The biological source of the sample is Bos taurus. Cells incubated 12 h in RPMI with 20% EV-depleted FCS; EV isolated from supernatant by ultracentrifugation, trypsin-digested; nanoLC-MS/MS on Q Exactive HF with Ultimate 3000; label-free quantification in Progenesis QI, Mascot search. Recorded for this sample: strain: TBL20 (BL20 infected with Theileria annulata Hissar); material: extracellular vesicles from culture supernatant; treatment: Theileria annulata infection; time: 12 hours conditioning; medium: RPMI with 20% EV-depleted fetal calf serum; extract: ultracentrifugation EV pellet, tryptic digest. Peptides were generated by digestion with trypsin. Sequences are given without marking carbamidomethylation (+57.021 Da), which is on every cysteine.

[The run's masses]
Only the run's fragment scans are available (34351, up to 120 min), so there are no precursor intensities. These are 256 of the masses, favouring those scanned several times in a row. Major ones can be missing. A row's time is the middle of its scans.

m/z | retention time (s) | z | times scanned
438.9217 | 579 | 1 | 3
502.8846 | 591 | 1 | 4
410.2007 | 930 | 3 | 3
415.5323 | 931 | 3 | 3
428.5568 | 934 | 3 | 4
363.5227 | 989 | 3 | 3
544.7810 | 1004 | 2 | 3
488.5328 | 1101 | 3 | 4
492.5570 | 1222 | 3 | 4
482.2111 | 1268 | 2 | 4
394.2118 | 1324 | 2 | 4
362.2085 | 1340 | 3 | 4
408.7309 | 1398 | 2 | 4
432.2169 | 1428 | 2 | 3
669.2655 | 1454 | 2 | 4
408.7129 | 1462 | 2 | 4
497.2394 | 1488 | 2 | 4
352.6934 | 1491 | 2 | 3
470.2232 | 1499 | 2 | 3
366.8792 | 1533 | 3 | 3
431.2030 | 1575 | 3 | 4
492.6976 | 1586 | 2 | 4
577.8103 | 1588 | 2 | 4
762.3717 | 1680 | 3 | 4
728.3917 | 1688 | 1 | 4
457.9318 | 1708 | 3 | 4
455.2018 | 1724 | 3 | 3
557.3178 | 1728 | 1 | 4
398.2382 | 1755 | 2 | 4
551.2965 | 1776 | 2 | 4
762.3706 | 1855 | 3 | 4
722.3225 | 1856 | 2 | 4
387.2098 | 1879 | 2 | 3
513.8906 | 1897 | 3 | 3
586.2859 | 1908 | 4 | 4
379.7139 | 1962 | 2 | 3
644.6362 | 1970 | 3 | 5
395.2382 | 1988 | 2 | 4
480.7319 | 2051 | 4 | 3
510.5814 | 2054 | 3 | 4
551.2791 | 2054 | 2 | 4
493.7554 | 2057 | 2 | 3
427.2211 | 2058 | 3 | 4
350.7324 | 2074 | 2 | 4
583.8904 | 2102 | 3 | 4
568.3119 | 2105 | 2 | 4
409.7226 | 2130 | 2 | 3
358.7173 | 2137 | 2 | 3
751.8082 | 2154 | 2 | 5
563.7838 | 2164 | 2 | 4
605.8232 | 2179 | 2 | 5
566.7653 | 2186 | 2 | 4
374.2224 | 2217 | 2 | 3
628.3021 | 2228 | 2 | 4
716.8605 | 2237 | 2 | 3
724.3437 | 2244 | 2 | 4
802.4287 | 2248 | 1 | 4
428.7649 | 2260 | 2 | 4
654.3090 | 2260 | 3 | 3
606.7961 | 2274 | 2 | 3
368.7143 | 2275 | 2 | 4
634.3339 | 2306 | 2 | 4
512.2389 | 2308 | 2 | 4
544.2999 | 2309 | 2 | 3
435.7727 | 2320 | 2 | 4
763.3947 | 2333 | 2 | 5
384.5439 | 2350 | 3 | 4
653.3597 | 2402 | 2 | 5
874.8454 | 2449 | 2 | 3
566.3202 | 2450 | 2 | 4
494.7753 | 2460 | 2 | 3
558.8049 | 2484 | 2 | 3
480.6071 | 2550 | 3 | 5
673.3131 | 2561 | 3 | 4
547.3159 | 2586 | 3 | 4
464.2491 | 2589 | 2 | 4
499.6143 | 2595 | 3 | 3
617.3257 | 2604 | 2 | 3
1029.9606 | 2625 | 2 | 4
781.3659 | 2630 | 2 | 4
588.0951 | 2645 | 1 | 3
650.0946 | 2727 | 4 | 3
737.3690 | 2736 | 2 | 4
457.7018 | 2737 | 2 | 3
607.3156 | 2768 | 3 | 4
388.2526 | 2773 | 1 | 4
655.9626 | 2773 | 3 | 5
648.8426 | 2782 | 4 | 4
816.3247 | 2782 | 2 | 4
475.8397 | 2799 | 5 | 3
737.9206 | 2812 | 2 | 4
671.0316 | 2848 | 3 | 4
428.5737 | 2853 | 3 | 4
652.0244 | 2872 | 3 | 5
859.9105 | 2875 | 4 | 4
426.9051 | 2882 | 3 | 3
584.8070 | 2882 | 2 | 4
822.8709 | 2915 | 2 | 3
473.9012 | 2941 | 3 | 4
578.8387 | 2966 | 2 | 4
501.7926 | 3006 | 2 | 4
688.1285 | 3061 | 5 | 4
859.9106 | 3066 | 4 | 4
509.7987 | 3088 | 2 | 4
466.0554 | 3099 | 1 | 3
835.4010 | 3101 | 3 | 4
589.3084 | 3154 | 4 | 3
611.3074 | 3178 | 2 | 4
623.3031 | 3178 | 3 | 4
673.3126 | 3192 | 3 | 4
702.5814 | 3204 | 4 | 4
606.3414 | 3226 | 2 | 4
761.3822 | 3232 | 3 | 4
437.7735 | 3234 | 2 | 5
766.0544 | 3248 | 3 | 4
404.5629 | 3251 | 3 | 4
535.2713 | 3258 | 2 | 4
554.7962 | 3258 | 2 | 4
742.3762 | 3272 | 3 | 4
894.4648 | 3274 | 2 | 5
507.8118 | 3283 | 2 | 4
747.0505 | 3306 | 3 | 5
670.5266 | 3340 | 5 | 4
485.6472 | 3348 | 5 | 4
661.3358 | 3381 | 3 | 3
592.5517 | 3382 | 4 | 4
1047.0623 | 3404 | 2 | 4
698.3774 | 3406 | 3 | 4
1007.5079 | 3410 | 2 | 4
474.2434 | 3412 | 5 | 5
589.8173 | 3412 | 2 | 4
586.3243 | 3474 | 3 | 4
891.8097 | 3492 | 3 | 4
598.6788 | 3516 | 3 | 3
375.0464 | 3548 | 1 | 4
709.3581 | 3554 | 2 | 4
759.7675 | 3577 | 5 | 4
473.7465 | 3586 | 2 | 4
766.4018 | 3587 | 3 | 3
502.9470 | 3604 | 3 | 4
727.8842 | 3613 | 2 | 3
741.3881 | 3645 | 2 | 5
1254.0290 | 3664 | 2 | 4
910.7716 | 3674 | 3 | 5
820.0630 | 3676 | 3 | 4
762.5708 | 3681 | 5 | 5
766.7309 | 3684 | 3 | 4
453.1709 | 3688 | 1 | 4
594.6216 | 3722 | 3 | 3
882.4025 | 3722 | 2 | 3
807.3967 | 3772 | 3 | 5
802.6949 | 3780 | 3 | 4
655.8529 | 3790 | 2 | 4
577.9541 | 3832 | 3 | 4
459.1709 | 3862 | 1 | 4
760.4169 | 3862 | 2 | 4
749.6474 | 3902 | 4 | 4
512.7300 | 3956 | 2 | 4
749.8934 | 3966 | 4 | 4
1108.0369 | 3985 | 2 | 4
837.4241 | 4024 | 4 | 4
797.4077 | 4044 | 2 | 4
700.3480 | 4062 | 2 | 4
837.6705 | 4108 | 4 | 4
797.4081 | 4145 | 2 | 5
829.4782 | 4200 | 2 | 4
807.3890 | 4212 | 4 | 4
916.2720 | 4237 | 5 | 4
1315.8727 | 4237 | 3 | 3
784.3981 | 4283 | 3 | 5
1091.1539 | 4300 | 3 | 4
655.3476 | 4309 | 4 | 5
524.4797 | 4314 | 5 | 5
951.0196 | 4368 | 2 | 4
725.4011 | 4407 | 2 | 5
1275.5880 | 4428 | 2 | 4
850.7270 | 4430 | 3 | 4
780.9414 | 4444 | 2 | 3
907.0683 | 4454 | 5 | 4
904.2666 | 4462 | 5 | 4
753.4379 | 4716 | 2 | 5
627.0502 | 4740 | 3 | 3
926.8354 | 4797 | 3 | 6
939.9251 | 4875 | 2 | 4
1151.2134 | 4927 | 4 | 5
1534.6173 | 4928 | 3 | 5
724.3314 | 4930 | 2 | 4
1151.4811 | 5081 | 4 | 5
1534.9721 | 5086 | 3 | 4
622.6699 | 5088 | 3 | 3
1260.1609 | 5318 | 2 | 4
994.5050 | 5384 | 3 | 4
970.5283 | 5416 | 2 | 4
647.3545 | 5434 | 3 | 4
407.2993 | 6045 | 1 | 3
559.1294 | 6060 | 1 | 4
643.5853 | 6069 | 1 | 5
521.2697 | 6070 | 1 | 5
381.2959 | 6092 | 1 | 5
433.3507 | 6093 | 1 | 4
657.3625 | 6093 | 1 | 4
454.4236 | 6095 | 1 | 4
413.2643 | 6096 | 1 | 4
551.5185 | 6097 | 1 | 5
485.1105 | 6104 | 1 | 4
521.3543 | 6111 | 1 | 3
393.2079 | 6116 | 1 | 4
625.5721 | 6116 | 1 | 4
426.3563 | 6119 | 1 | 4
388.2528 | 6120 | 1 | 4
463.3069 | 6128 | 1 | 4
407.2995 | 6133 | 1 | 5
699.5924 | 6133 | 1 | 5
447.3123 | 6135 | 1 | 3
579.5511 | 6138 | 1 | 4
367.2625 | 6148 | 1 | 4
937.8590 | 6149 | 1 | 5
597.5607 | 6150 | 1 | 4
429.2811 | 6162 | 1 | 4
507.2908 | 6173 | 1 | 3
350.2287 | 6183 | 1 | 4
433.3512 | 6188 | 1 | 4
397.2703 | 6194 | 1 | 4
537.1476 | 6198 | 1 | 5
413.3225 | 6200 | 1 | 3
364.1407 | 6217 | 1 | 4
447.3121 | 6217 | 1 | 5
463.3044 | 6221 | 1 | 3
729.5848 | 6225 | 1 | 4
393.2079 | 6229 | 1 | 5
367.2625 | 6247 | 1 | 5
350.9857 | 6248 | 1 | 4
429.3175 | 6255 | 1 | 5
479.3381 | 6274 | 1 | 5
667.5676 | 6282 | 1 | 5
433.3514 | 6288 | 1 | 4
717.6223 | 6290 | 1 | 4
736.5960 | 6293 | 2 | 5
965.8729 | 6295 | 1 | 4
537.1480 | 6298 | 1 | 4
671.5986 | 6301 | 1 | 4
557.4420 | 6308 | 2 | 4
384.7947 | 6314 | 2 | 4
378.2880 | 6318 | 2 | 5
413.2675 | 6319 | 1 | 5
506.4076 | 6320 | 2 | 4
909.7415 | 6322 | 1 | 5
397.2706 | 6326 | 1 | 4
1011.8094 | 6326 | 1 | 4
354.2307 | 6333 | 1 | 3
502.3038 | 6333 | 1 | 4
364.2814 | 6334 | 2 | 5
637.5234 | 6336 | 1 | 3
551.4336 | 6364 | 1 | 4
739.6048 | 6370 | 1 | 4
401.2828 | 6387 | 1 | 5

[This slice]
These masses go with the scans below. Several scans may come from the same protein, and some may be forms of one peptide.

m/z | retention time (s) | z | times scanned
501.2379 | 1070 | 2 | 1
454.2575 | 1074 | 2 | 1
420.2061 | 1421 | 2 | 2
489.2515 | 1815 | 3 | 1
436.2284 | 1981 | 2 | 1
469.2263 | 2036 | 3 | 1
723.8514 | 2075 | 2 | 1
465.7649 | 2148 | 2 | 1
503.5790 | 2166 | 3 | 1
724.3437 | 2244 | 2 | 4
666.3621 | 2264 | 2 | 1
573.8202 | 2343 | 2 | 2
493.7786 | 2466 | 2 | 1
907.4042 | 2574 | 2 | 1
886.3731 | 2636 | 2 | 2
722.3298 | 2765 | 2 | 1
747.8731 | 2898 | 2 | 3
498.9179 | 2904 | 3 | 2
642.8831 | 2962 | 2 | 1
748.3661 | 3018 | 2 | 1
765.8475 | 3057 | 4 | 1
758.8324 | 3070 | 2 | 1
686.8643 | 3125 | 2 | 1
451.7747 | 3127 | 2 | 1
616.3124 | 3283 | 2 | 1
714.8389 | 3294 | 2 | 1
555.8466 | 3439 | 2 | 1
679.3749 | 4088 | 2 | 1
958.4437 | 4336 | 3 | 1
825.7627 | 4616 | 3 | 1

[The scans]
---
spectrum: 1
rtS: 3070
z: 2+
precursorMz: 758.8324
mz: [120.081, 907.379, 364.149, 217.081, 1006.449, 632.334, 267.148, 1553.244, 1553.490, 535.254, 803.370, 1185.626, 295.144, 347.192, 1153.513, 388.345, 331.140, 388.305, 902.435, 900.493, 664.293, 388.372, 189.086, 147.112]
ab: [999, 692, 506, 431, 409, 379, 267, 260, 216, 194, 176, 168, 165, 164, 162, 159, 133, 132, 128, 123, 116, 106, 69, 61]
Proposed sequence: TDFFVGGEEGMAEK 99%
Fragment matches: immonium F = 120.081, y1 = 147.112, a2 = 189.086, b2 = 217.081, internal-FF-CO = 267.148, internal-FF = 295.144, y3 = 347.192, b3 = 364.149, y5 = 535.254, y6 = 664.293, y9 = 907.379, y10 = 1006.449, y11 = 1153.513

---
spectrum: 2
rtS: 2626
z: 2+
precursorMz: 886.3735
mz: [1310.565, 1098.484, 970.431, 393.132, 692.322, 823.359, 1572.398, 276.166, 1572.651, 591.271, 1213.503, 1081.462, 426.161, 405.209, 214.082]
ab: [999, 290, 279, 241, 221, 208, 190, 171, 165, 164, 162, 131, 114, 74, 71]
Proposed sequence: GSSETPDQFMTADETR 99%
Fragment matches: b3-H2O = 214.082, y2 = 276.166, y3 = 405.209, y5 = 591.271, y6 = 692.322, y7 = 823.359, y8 = 970.431, y9-NH3 = 1081.462, y9 = 1098.484, y10 = 1213.503, y11 = 1310.565

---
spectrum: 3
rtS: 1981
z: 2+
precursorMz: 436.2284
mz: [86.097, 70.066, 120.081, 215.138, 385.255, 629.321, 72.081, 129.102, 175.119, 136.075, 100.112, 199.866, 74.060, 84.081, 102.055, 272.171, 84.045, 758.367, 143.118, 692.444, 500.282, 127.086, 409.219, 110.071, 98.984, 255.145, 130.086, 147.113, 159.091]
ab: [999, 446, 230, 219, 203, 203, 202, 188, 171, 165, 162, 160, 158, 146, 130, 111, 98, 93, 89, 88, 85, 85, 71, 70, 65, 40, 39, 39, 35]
Proposed sequence: LEEDLPR 99%
Fragment matches: immonium P = 70.066, immonium E-H2O = 84.045, immonium L/I = 86.097, immonium E = 102.055, y1 = 175.119, a2 = 215.138, y2-NH3 = 255.145, y2 = 272.171, y3 = 385.255, y4 = 500.282, y5 = 629.321, y6 = 758.367

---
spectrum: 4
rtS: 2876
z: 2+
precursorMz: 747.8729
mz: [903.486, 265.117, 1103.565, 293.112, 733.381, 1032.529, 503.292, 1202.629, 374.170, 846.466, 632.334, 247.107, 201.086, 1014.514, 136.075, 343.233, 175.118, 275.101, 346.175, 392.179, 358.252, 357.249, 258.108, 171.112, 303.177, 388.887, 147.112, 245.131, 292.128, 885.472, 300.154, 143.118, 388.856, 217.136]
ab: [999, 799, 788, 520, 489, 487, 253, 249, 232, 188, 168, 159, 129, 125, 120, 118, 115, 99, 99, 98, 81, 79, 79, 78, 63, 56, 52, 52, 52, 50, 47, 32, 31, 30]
Proposed sequence: EYVAEGLTESIQR 99%
Fragment matches: immonium Y = 136.075, internal-VA-CO = 143.118, internal-VA = 171.112, y1 = 175.118, internal-AE = 201.086, internal-AEG = 258.108, a2 = 265.117, b2-H2O = 275.101, b2 = 293.112, internal-VAE = 300.154, y2 = 303.177, b3-H2O = 374.170, b3 = 392.179, y4 = 503.292, y5 = 632.334, y6 = 733.381, y7 = 846.466, y8-H2O = 885.472, y8 = 903.486, y9-H2O = 1014.514, y9 = 1032.529, y10 = 1103.565, y11 = 1202.629

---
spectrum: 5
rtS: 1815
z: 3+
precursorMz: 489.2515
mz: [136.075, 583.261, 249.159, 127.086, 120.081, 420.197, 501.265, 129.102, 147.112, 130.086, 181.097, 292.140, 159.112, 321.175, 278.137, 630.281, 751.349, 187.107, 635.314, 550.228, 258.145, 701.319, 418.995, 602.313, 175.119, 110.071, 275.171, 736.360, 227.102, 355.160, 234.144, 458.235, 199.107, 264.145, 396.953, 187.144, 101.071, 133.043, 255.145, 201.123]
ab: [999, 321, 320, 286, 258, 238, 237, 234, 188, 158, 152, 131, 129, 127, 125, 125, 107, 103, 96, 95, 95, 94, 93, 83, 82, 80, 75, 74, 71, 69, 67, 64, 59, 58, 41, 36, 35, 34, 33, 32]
Proposed sequence: no confident match

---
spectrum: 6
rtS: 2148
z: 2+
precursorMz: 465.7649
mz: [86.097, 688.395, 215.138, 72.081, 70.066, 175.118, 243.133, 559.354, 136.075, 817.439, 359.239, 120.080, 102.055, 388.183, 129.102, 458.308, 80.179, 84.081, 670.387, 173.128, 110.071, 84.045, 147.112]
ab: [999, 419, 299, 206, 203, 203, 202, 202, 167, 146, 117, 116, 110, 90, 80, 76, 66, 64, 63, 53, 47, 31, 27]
Proposed sequence: LEETVALR 99%
Fragment matches: immonium V = 72.081, immonium E-H2O = 84.045, immonium L/I = 86.097, immonium E = 102.055, y1 = 175.118, a2 = 215.138, b2 = 243.133, y3 = 359.239, y4 = 458.308, y5 = 559.354, y6-H2O = 670.387, y6 = 688.395, y7 = 817.439

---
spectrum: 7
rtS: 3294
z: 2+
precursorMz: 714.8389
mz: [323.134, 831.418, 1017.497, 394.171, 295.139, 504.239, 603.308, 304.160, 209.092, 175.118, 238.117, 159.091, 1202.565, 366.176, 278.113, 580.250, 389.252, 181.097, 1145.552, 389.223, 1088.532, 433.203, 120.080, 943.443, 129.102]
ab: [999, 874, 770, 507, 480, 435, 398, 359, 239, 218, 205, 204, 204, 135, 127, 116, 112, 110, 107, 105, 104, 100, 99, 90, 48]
Proposed sequence: EPGGAWDLVAEER 99%
Fragment matches: immonium W = 159.091, y1 = 175.118, b2-H2O = 209.092, y2 = 304.160, b4-H2O = 323.134, b5-H2O = 394.171, y3 = 433.203, y4 = 504.239, b6-H2O = 580.250, y5 = 603.308, y7 = 831.418, y8 = 1017.497, y9 = 1088.532, y10 = 1145.552, y11 = 1202.565

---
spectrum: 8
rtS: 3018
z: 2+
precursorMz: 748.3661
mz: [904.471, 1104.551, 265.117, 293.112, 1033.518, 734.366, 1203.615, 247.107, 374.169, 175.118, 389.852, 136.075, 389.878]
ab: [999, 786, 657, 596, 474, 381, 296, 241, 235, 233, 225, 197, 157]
Against scan 4, the neutral mass is about 0.99 Da heavier. Shared peaks include scan 4's b2 and y1. Moved by the same mass: that scan's y6 to 734.366, y8 to 904.471, y9 to 1033.518, y10 to 1104.551, y11 to 1203.615.
Proposed sequence: EYVAEGLTESIQ(deam)R 90%
Fragment matches: immonium Y = 136.075, y1 = 175.118, a2 = 265.117, b2 = 293.112, b3-H2O = 374.169, y6 = 734.366, y8 = 904.471, y9 = 1033.518, y10 = 1104.551, y11 = 1203.615

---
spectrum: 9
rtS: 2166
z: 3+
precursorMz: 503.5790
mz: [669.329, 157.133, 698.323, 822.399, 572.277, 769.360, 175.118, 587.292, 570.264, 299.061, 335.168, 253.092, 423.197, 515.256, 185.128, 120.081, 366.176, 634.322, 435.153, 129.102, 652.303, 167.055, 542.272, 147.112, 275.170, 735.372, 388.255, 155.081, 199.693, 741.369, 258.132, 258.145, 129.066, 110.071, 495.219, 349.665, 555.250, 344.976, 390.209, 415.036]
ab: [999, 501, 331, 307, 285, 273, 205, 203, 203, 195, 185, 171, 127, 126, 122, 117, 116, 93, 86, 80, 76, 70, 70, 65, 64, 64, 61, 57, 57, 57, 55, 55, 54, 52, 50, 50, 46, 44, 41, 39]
Proposed sequence: DHLGFQAAPGPQDR 99%
Fragment matches: immonium H = 110.071, immonium F = 120.081, internal-PG = 155.081, y1 = 175.118, b2 = 253.092, y4²⁺ = 258.132, y6²⁺ = 335.168, b6²⁺ = 349.665, b3 = 366.176, b4 = 423.197, internal-PGPQD = 495.219, y4 = 515.256, a5 = 542.272, y5-NH3 = 555.250, b5 = 570.264, y5 = 572.277, y6-NH3 = 652.303, y6 = 669.329, b6 = 698.323, a7 = 741.369, b7 = 769.360

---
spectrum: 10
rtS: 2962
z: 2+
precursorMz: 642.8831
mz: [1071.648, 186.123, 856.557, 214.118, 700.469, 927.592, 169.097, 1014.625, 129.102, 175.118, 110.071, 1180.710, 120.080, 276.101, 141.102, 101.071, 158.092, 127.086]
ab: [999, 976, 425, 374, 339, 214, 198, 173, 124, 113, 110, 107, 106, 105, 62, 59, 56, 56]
Proposed sequence: NVGSAGVTVVIIR 99%
Fragment matches: y1-NH3 = 158.092, y1 = 175.118, a2 = 186.123, b2 = 214.118, y6 = 700.469, y8 = 856.557, y9 = 927.592, y10 = 1014.625, y11 = 1071.648

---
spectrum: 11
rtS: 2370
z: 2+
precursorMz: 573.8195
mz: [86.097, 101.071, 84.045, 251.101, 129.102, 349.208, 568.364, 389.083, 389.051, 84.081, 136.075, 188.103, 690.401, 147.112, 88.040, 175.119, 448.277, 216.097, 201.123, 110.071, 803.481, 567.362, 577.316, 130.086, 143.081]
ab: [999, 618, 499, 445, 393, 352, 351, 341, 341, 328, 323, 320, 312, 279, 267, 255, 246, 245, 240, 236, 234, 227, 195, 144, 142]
Proposed sequence: NTQLLEVTTK 99%
Fragment matches: immonium E-H2O = 84.045, immonium K-NH3 = 84.081, immonium L/I = 86.097, immonium Q = 101.071, y1-H2O = 129.102, y1-NH3 = 130.086, y1 = 147.112, a2 = 188.103, b2 = 216.097, y3 = 349.208, y4 = 448.277, y5 = 577.316, y6 = 690.401, y7 = 803.481

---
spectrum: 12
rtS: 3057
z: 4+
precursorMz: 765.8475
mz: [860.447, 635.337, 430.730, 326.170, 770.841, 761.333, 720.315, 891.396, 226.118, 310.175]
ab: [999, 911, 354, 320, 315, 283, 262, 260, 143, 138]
Proposed sequence: GFHSEEDIDSLHATIECEQPQPDLYK via the M+2 peak 60%
Fragment matches: internal-QP = 226.118, y2 = 310.175, internal-PDL = 326.170, y7²⁺ = 430.730, y5 = 635.337, b14-H2O²⁺ = 761.333, y7 = 860.447, b16²⁺ = 891.396

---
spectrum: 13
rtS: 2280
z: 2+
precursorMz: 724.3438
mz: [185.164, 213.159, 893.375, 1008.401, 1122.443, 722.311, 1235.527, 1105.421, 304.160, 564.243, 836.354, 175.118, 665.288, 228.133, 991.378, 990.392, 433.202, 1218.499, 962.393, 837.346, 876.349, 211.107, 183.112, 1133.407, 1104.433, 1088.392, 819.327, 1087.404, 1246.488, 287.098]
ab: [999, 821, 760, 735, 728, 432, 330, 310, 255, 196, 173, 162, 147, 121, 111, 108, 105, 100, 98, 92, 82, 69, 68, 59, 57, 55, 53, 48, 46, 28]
Proposed sequence: LVINN(deam)GNGTMEER 99%
Fragment matches: y1 = 175.118, a2 = 185.164, b2 = 213.159, internal-IN = 228.133, internal-NN(deam)G = 287.098, y2 = 304.160, y3 = 433.202, y4 = 564.243, y5 = 665.288, y6 = 722.311, y7-NH3 = 819.327, y7 = 836.354, y8-NH3 = 876.349, y8 = 893.375, y9-H2O = 990.392, y9-NH3 = 991.378, y9 = 1008.401, y10-H2O = 1104.433, y10-NH3 = 1105.421, y10 = 1122.443, y11-NH3 = 1218.499, y11 = 1235.527

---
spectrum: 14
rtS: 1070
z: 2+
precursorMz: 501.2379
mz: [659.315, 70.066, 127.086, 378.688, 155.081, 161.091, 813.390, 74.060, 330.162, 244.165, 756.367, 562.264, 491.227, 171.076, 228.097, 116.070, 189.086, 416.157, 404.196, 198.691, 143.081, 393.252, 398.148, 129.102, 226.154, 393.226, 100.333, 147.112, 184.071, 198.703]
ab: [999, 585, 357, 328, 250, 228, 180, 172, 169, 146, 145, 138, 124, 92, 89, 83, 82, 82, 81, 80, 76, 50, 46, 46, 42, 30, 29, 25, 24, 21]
Proposed sequence: TSGPPASCPK 99%
Fragment matches: immonium P = 70.066, a1 = 74.060, internal-GP-CO = 127.086, y1-H2O = 129.102, y1 = 147.112, internal-GP = 155.081, a2 = 161.091, b2-H2O = 171.076, b2 = 189.086, y2-H2O = 226.154, b3-H2O = 228.097, y2 = 244.165, y6²⁺ = 330.162, y7²⁺ = 378.688, y3 = 404.196, internal-PASC = 416.157, y4 = 491.227, y5 = 562.264, y6 = 659.315, y7 = 756.367, y8 = 813.390

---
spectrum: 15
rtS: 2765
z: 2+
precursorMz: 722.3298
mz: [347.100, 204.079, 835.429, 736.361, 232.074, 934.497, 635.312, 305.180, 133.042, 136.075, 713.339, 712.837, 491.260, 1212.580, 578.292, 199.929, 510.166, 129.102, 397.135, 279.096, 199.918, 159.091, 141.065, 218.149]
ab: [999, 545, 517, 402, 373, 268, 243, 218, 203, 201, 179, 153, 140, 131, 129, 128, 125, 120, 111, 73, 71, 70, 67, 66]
Proposed sequence: CADYVVTGSWSAK 99%
Fragment matches: y1-H2O = 129.102, a1 = 133.042, immonium Y = 136.075, immonium W = 159.091, a2 = 204.079, y2 = 218.149, b2 = 232.074, internal-DY = 279.096, y3 = 305.180, b3 = 347.100, y4 = 491.260, b4 = 510.166, y5 = 578.292, y6 = 635.312, y7 = 736.361, y8 = 835.429, y9 = 934.497, y11 = 1212.580

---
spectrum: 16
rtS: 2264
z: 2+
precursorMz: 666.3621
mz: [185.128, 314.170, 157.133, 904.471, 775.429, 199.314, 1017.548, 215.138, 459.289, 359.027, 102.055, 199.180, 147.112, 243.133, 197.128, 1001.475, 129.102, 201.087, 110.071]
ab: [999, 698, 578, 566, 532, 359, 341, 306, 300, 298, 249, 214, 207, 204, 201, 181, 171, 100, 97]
Proposed sequence: LAEIESTQAQLK via the M+1 peak 99%
Fragment matches: immonium E = 102.055, y1-H2O = 129.102, y1 = 147.112, a2 = 157.133, b2 = 185.128, internal-AE = 201.087, internal-EI-CO = 215.138, internal-EI = 243.133, b3 = 314.170, y4 = 459.289, y7 = 775.429, y8 = 904.471, y9 = 1017.548

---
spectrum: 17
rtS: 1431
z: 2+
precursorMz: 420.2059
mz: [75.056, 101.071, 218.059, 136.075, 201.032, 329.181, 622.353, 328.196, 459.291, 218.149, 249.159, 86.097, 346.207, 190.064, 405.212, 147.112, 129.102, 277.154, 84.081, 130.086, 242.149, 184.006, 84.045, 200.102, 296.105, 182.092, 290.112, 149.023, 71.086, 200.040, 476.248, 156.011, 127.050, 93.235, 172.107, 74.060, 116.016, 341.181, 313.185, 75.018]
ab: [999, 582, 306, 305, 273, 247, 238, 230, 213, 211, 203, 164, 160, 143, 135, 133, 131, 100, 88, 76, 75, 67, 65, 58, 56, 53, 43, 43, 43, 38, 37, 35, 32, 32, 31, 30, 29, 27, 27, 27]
Proposed sequence: GCYIQAK 99%
Fragment matches: immonium Q-NH3 = 84.045, immonium K-NH3 = 84.081, immonium L/I = 86.097, immonium Q = 101.071, y1-H2O = 129.102, y1-NH3 = 130.086, immonium Y = 136.075, y1 = 147.112, a2 = 190.064, b2 = 218.059, y2 = 218.149, internal-IQA = 313.185, y3-H2O = 328.196, y3-NH3 = 329.181, y3 = 346.207, internal-YIQ = 405.212, y4 = 459.291, internal-YIQA = 476.248, y5 = 622.353

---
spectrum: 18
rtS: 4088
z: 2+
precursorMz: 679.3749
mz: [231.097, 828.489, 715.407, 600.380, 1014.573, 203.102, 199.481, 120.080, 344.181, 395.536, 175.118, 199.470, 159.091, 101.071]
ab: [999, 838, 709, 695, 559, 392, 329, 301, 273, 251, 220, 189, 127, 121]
Proposed sequence: TELWLDGALLAR 99%
Fragment matches: immonium W = 159.091, y1 = 175.118, a2 = 203.102, b2 = 231.097, b3 = 344.181, y6 = 600.380, y7 = 715.407, y8 = 828.489, y9 = 1014.573

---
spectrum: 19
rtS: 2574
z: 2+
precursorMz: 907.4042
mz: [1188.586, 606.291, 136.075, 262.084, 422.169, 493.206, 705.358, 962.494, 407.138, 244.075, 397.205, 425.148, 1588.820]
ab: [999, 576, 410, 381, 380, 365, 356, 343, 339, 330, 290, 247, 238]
Proposed sequence: CTYSNPEGTVVLACDK 99%
Fragment matches: immonium Y = 136.075, b2-H2O = 244.075, b2 = 262.084, b3-H2O = 407.138, y3 = 422.169, b3 = 425.148, y4 = 493.206, y5 = 606.291, y6 = 705.358, y9 = 962.494, y11 = 1188.586

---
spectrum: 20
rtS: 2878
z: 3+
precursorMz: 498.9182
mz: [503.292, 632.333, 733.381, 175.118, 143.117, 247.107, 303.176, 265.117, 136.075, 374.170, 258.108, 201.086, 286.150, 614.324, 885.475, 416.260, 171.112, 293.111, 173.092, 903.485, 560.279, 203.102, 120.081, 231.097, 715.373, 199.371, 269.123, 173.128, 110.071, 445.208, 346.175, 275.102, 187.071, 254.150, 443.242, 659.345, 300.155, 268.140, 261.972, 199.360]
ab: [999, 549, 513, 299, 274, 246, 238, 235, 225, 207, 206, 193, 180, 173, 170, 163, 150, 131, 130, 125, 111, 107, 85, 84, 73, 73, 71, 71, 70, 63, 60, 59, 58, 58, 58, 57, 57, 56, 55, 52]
The same neutral mass as scan 4, in a different charge state and at about the same time. The peaks in common include that scan's b2, y1, y2, y4, y5, y6 and y8.
Proposed sequence: EYVAEGLTESIQR 99%
Fragment matches: immonium Y = 136.075, internal-VA-CO = 143.117, internal-VA = 171.112, internal-AE-CO = 173.092, y1 = 175.118, internal-EG = 187.071, internal-AE = 201.086, internal-TE-CO = 203.102, internal-TE = 231.097, internal-AEG = 258.108, a2 = 265.117, b2-H2O = 275.102, y2-NH3 = 286.150, b2 = 293.111, internal-VAE = 300.155, y2 = 303.176, b3-H2O = 374.170, y3 = 416.260, y8-H2O²⁺ = 443.242, b4-H2O = 445.208, y4 = 503.292, y5-H2O = 614.324, y5 = 632.333, y6-H2O = 715.373, y6 = 733.381, y8-H2O = 885.475, y8 = 903.485

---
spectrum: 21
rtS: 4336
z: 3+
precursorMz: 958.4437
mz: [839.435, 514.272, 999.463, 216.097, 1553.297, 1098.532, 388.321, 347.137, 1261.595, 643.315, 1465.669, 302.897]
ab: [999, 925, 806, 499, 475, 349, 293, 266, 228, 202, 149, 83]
Proposed sequence: SQMIYDIIDNSQGFYVCPVEPQNR 90%
Fragment matches: b2 = 216.097, b3 = 347.137, y4 = 514.272, y5 = 643.315, y7 = 839.435, y8 = 999.463, y9 = 1098.532, y10 = 1261.595, b13 = 1465.669

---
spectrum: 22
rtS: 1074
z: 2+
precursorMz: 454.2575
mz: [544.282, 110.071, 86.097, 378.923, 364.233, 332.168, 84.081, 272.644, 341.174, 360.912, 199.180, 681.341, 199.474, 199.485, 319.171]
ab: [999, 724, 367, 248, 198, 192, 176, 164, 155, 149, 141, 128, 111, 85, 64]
Proposed sequence: LIHPQSGR 90%
Fragment matches: immonium L/I = 86.097, immonium H = 110.071, a2 = 199.180, y5²⁺ = 272.644, y3 = 319.171, y6-H2O²⁺ = 332.168, y6²⁺ = 341.174, b3 = 364.233, y5 = 544.282, y6 = 681.341

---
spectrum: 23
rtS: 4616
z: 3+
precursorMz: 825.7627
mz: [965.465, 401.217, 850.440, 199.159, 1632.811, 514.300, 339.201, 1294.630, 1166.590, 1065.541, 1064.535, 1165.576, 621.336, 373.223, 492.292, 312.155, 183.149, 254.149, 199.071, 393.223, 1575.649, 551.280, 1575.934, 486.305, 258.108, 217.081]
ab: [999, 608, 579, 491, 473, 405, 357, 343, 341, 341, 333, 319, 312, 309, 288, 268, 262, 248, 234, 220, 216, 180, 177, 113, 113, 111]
Proposed sequence: DTLPVGFIPIQETVDTQEVAFR 90%
Fragment matches: b2-H2O = 199.071, b2 = 217.081, internal-PVG = 254.149, internal-QE = 258.108, b3-H2O = 312.155, internal-PIQ = 339.201, y3 = 393.223, internal-PVGF = 401.217, y4 = 492.292, internal-PVGFI = 514.300, y5 = 621.336, y7 = 850.440, y8 = 965.465, y9 = 1064.535, y9 M+1 = 1065.541, y10 = 1165.576, y11 = 1294.630, y14 = 1632.811

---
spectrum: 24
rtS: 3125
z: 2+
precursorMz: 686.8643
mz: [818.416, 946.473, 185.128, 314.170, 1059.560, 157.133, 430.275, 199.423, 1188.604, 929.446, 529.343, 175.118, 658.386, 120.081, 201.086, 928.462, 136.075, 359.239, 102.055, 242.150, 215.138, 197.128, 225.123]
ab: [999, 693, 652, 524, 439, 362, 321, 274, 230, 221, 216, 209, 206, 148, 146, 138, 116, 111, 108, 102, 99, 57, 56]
Proposed sequence: LAELQCEVAALR 99%
Fragment matches: immonium E = 102.055, a2 = 157.133, y1 = 175.118, b2 = 185.128, internal-AE = 201.086, internal-LQ = 242.150, b3 = 314.170, y3 = 359.239, y4 = 430.275, y5 = 529.343, y6 = 658.386, y7 = 818.416, y8-H2O = 928.462, y8-NH3 = 929.446, y8 = 946.473, y9 = 1059.560, y10 = 1188.604

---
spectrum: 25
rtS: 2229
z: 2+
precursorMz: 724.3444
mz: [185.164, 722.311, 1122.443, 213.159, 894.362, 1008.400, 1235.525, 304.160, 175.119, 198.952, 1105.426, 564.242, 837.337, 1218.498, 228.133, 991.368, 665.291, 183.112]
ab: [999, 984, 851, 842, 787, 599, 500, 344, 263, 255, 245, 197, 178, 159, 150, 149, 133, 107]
The same precursor as scan 13. A modification may sit on another residue here, which would move the fragments between the two sites. Shared peaks include that scan's y1, y2, y4, y5, y6, y9, y10 and y11.
Proposed sequence: LVINNGN(deam)GTMEER 99%
Fragment matches: y1 = 175.119, a2 = 185.164, b2 = 213.159, internal-IN = 228.133, y2 = 304.160, y4 = 564.242, y5 = 665.291, y6 = 722.311, y7 = 837.337, y8 = 894.362, y9-NH3 = 991.368, y9 = 1008.400, y10-NH3 = 1105.426, y10 = 1122.443, y11-NH3 = 1218.498, y11 = 1235.525

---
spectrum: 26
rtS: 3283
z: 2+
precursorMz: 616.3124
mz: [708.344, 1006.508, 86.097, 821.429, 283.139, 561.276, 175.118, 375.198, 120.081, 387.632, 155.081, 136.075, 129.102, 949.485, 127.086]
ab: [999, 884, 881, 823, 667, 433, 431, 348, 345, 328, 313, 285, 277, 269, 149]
Proposed sequence: AGPGQLFWAER 99%
Fragment matches: immonium L/I = 86.097, immonium F = 120.081, internal-GP-CO = 127.086, internal-GP = 155.081, y1 = 175.118, b4 = 283.139, y3 = 375.198, y4 = 561.276, y5 = 708.344, y6 = 821.429, y7 = 949.485, y8 = 1006.508

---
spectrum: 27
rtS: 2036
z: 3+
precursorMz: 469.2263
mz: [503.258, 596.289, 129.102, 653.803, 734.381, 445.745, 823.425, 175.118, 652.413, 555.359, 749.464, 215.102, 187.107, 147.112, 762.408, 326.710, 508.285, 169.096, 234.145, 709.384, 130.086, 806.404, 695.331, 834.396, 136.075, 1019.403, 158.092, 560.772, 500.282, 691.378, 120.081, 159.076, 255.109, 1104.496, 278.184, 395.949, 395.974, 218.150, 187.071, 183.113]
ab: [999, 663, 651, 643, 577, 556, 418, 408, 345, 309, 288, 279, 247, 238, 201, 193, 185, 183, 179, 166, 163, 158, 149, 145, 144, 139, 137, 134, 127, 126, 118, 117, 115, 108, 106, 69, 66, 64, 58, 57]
Proposed sequence: VDADDRPEGYLR 99%
Fragment matches: immonium Y = 136.075, y1-NH3 = 158.092, internal-DA-CO = 159.076, y1 = 175.118, internal-DA = 187.071, a2 = 187.107, b2 = 215.102, y7²⁺ = 445.745, y8²⁺ = 503.258, y4 = 508.285, y9²⁺ = 560.772, y10²⁺ = 596.289, y11²⁺ = 653.803, y6 = 734.381

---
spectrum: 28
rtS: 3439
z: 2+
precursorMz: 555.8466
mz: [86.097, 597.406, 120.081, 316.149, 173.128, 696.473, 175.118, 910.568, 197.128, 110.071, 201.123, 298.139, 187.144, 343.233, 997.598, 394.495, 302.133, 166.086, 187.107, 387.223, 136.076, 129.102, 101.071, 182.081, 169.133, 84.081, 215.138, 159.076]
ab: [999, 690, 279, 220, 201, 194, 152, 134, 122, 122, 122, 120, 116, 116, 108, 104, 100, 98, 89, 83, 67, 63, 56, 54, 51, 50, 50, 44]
Proposed sequence: LSDVVPVILR 99%
Fragment matches: immonium L/I = 86.097, internal-VP-CO = 169.133, a2 = 173.128, y1 = 175.118, internal-VP = 197.128, b2 = 201.123, b3-H2O = 298.139, internal-SDV = 302.133, b3 = 316.149, y5 = 597.406, y6 = 696.473, y8 = 910.568, y9 = 997.598

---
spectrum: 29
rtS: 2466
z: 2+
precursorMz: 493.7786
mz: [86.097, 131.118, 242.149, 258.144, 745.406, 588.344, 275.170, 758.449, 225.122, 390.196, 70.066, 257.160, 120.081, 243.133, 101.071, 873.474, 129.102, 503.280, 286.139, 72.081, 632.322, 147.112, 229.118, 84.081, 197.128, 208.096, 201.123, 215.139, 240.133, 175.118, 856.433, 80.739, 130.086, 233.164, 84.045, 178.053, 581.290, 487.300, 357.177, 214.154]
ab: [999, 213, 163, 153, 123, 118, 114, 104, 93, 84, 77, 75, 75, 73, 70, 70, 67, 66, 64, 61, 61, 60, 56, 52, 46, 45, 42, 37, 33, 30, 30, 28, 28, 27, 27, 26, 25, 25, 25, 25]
Proposed sequence: LQLEIDQK 99%
Fragment matches: immonium E-H2O = 84.045, immonium K-NH3 = 84.081, immonium L/I = 86.097, immonium Q = 101.071, y1-H2O = 129.102, y1-NH3 = 130.086, y1 = 147.112, internal-ID-CO = 201.123, a2 = 214.154, internal-LE-CO = 215.139, b2-NH3 = 225.122, internal-ID = 229.118, b2 = 242.149, internal-LE = 243.133, y2-H2O = 257.160, y2-NH3 = 258.144, y2 = 275.170, internal-IDQ = 357.177, y3 = 390.196, y4 = 503.280, y5 = 632.322, y6 = 745.406, y7-NH3 = 856.433

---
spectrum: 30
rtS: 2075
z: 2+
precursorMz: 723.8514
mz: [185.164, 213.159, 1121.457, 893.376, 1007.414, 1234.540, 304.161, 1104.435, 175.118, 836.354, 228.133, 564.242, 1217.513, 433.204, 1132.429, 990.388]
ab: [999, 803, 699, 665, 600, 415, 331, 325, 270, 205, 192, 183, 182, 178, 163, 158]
Compared with scan 13, the neutral mass is about 0.98 Da lighter. The peaks in common include scan 13's b2, y1, y2, y3, y4, y7 and y8. Shifted by that mass: that scan's y9 to 1007.414, y10 to 1121.457, y11 to 1234.540.
Proposed sequence: LVINNGNGTMEER 99%
Fragment matches: y1 = 175.118, a2 = 185.164, b2 = 213.159, internal-IN = 228.133, y2 = 304.161, y3 = 433.204, y4 = 564.242, y7 = 836.354, y8 = 893.376, y9-NH3 = 990.388, y9 = 1007.414, y10-NH3 = 1104.435, y10 = 1121.457, y11-NH3 = 1217.513, y11 = 1234.540

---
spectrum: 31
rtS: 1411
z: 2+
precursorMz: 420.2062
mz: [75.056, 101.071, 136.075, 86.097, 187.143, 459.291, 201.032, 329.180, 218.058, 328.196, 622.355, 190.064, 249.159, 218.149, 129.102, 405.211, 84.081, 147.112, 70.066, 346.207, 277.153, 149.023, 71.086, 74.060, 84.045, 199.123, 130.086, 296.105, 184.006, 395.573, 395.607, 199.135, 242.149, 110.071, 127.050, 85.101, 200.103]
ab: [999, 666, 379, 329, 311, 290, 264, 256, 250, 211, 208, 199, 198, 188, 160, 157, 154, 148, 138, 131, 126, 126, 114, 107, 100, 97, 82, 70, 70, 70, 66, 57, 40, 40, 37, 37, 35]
The same precursor as scan 17 and at about the same time. Shared peaks include that scan's b2, y1, y2, y3, y4 and y5.
Proposed sequence: GCYIQAK 99%
Fragment matches: immonium Q-NH3 = 84.045, immonium K-NH3 = 84.081, immonium L/I = 86.097, immonium Q = 101.071, y1-H2O = 129.102, y1-NH3 = 130.086, immonium Y = 136.075, y1 = 147.112, a2 = 190.064, b2 = 218.058, y2 = 218.149, y3-H2O = 328.196, y3-NH3 = 329.180, y3 = 346.207, internal-YIQ = 405.211, y4 = 459.291, y5 = 622.355

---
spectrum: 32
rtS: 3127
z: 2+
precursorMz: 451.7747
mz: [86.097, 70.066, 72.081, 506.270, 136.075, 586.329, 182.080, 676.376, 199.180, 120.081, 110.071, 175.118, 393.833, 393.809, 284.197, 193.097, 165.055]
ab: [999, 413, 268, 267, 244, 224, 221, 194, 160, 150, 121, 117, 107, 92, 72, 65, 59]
Proposed sequence: LLGLPAYR 95%
Fragment matches: immonium P = 70.066, immonium L/I = 86.097, immonium Y = 136.075, y1 = 175.118, a2 = 199.180, b3 = 284.197, y4 = 506.270, y6 = 676.376

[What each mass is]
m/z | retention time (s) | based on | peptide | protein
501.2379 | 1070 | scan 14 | TSGPPASCPK | CD53
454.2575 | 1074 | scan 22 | LIHPQSGR | AK2
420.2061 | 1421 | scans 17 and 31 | GCYIQAK | CD53
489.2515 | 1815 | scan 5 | not assigned | -
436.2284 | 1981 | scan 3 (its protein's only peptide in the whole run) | LEEDLPR | ADD1 (rests on one peptide)
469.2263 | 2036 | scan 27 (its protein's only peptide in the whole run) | VDADDRPEGYLR | SLC39A6 (rests on one peptide)
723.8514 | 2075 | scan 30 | LVINNGNGTMEER | CD44
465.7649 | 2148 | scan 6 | LEETVALR | PPP3CA
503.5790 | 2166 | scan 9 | DHLGFQAAPGPQDR | CPN2
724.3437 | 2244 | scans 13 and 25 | LVINN(deam)GNGTMEER | CD44
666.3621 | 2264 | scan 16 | LAEIESTQAQLK via the M+1 peak | RASAL3
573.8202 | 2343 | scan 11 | NTQLLEVTTK | ATP11A
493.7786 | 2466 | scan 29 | LQLEIDQK | NUDC
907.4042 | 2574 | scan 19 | CTYSNPEGTVVLACDK | CPN2
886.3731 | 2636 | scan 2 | GSSETPDQFMTADETR | CD44
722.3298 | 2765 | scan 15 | CADYVVTGSWSAK | PSAT1
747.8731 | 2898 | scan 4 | EYVAEGLTESIQR | CD53
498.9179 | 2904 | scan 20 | EYVAEGLTESIQR | CD53
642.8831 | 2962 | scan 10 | NVGSAGVTVVIIR | PSAT1
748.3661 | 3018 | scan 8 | EYVAEGLTESIQ(deam)R | CD53
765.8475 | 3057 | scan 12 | GFHSEEDIDSLHATIECEQPQPDLYK via the M+2 peak (uncertain) | ATP11A, if the peptide is right
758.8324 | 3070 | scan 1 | TDFFVGGEEGMAEK | NUDC
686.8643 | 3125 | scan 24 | LAELQCEVAALR | RASAL3
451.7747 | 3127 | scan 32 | LLGLPAYR | TBCD
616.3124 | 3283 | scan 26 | AGPGQLFWAER | RASAL3
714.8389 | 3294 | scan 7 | EPGGAWDLVAEER | CPN2
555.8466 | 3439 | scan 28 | LSDVVPVILR | TBCD
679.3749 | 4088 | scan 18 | TELWLDGALLAR | RASAL3
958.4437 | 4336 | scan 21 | SQMIYDIIDNSQGFYVCPVEPQNR | PSAT1
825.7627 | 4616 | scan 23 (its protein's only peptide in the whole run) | DTLPVGFIPIQETVDTQEVAFR | MVB12B (rests on one peptide)

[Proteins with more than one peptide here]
- Scans 1 and 29: 2 peptides of Nuclear migration protein nudC (NUDC, Q17QG2). These scans cover residues 40-53 and 115-122 of its 332 residues.
- Scans 2, 13, 25 and 30: 2 peptides of CD44 antigen (CD44, Q29423). These scans cover residues 306-318 and 340-355 of its 366 residues.
- Scans 4, 8, 14, 17, 20 and 31: 3 peptides of Leukocyte surface antigen CD53 (CD53, Q58DM3). These scans cover residues 112-124, 154-163 and 169-175 of its 219 residues.
- Scans 7, 9 and 19: 3 peptides of Carboxypeptidase N subunit 2 (CPN2, A6QP30). These scans cover residues 450-476 and 482-497 of its 548 residues.
- Scans 10, 15 and 21: 3 peptides of Phosphoserine aminotransferase (PSAT1, A0A3S5ZPF7). These scans cover residues 166-178, 269-281 and 343-366 of its 438 residues.
- Scans 16, 18, 24 and 26: 4 peptides of RAS protein activator like-3 (RASAL3, A6QQ91). These scans cover residues 329-340, 345-355, 892-903 and 969-980 of its 1012 residues.
- Scans 28 and 32: 2 peptides of Tubulin-specific chaperone D (TBCD, Q28205). These scans cover residues 444-453 and 980-987 of its 1199 residues.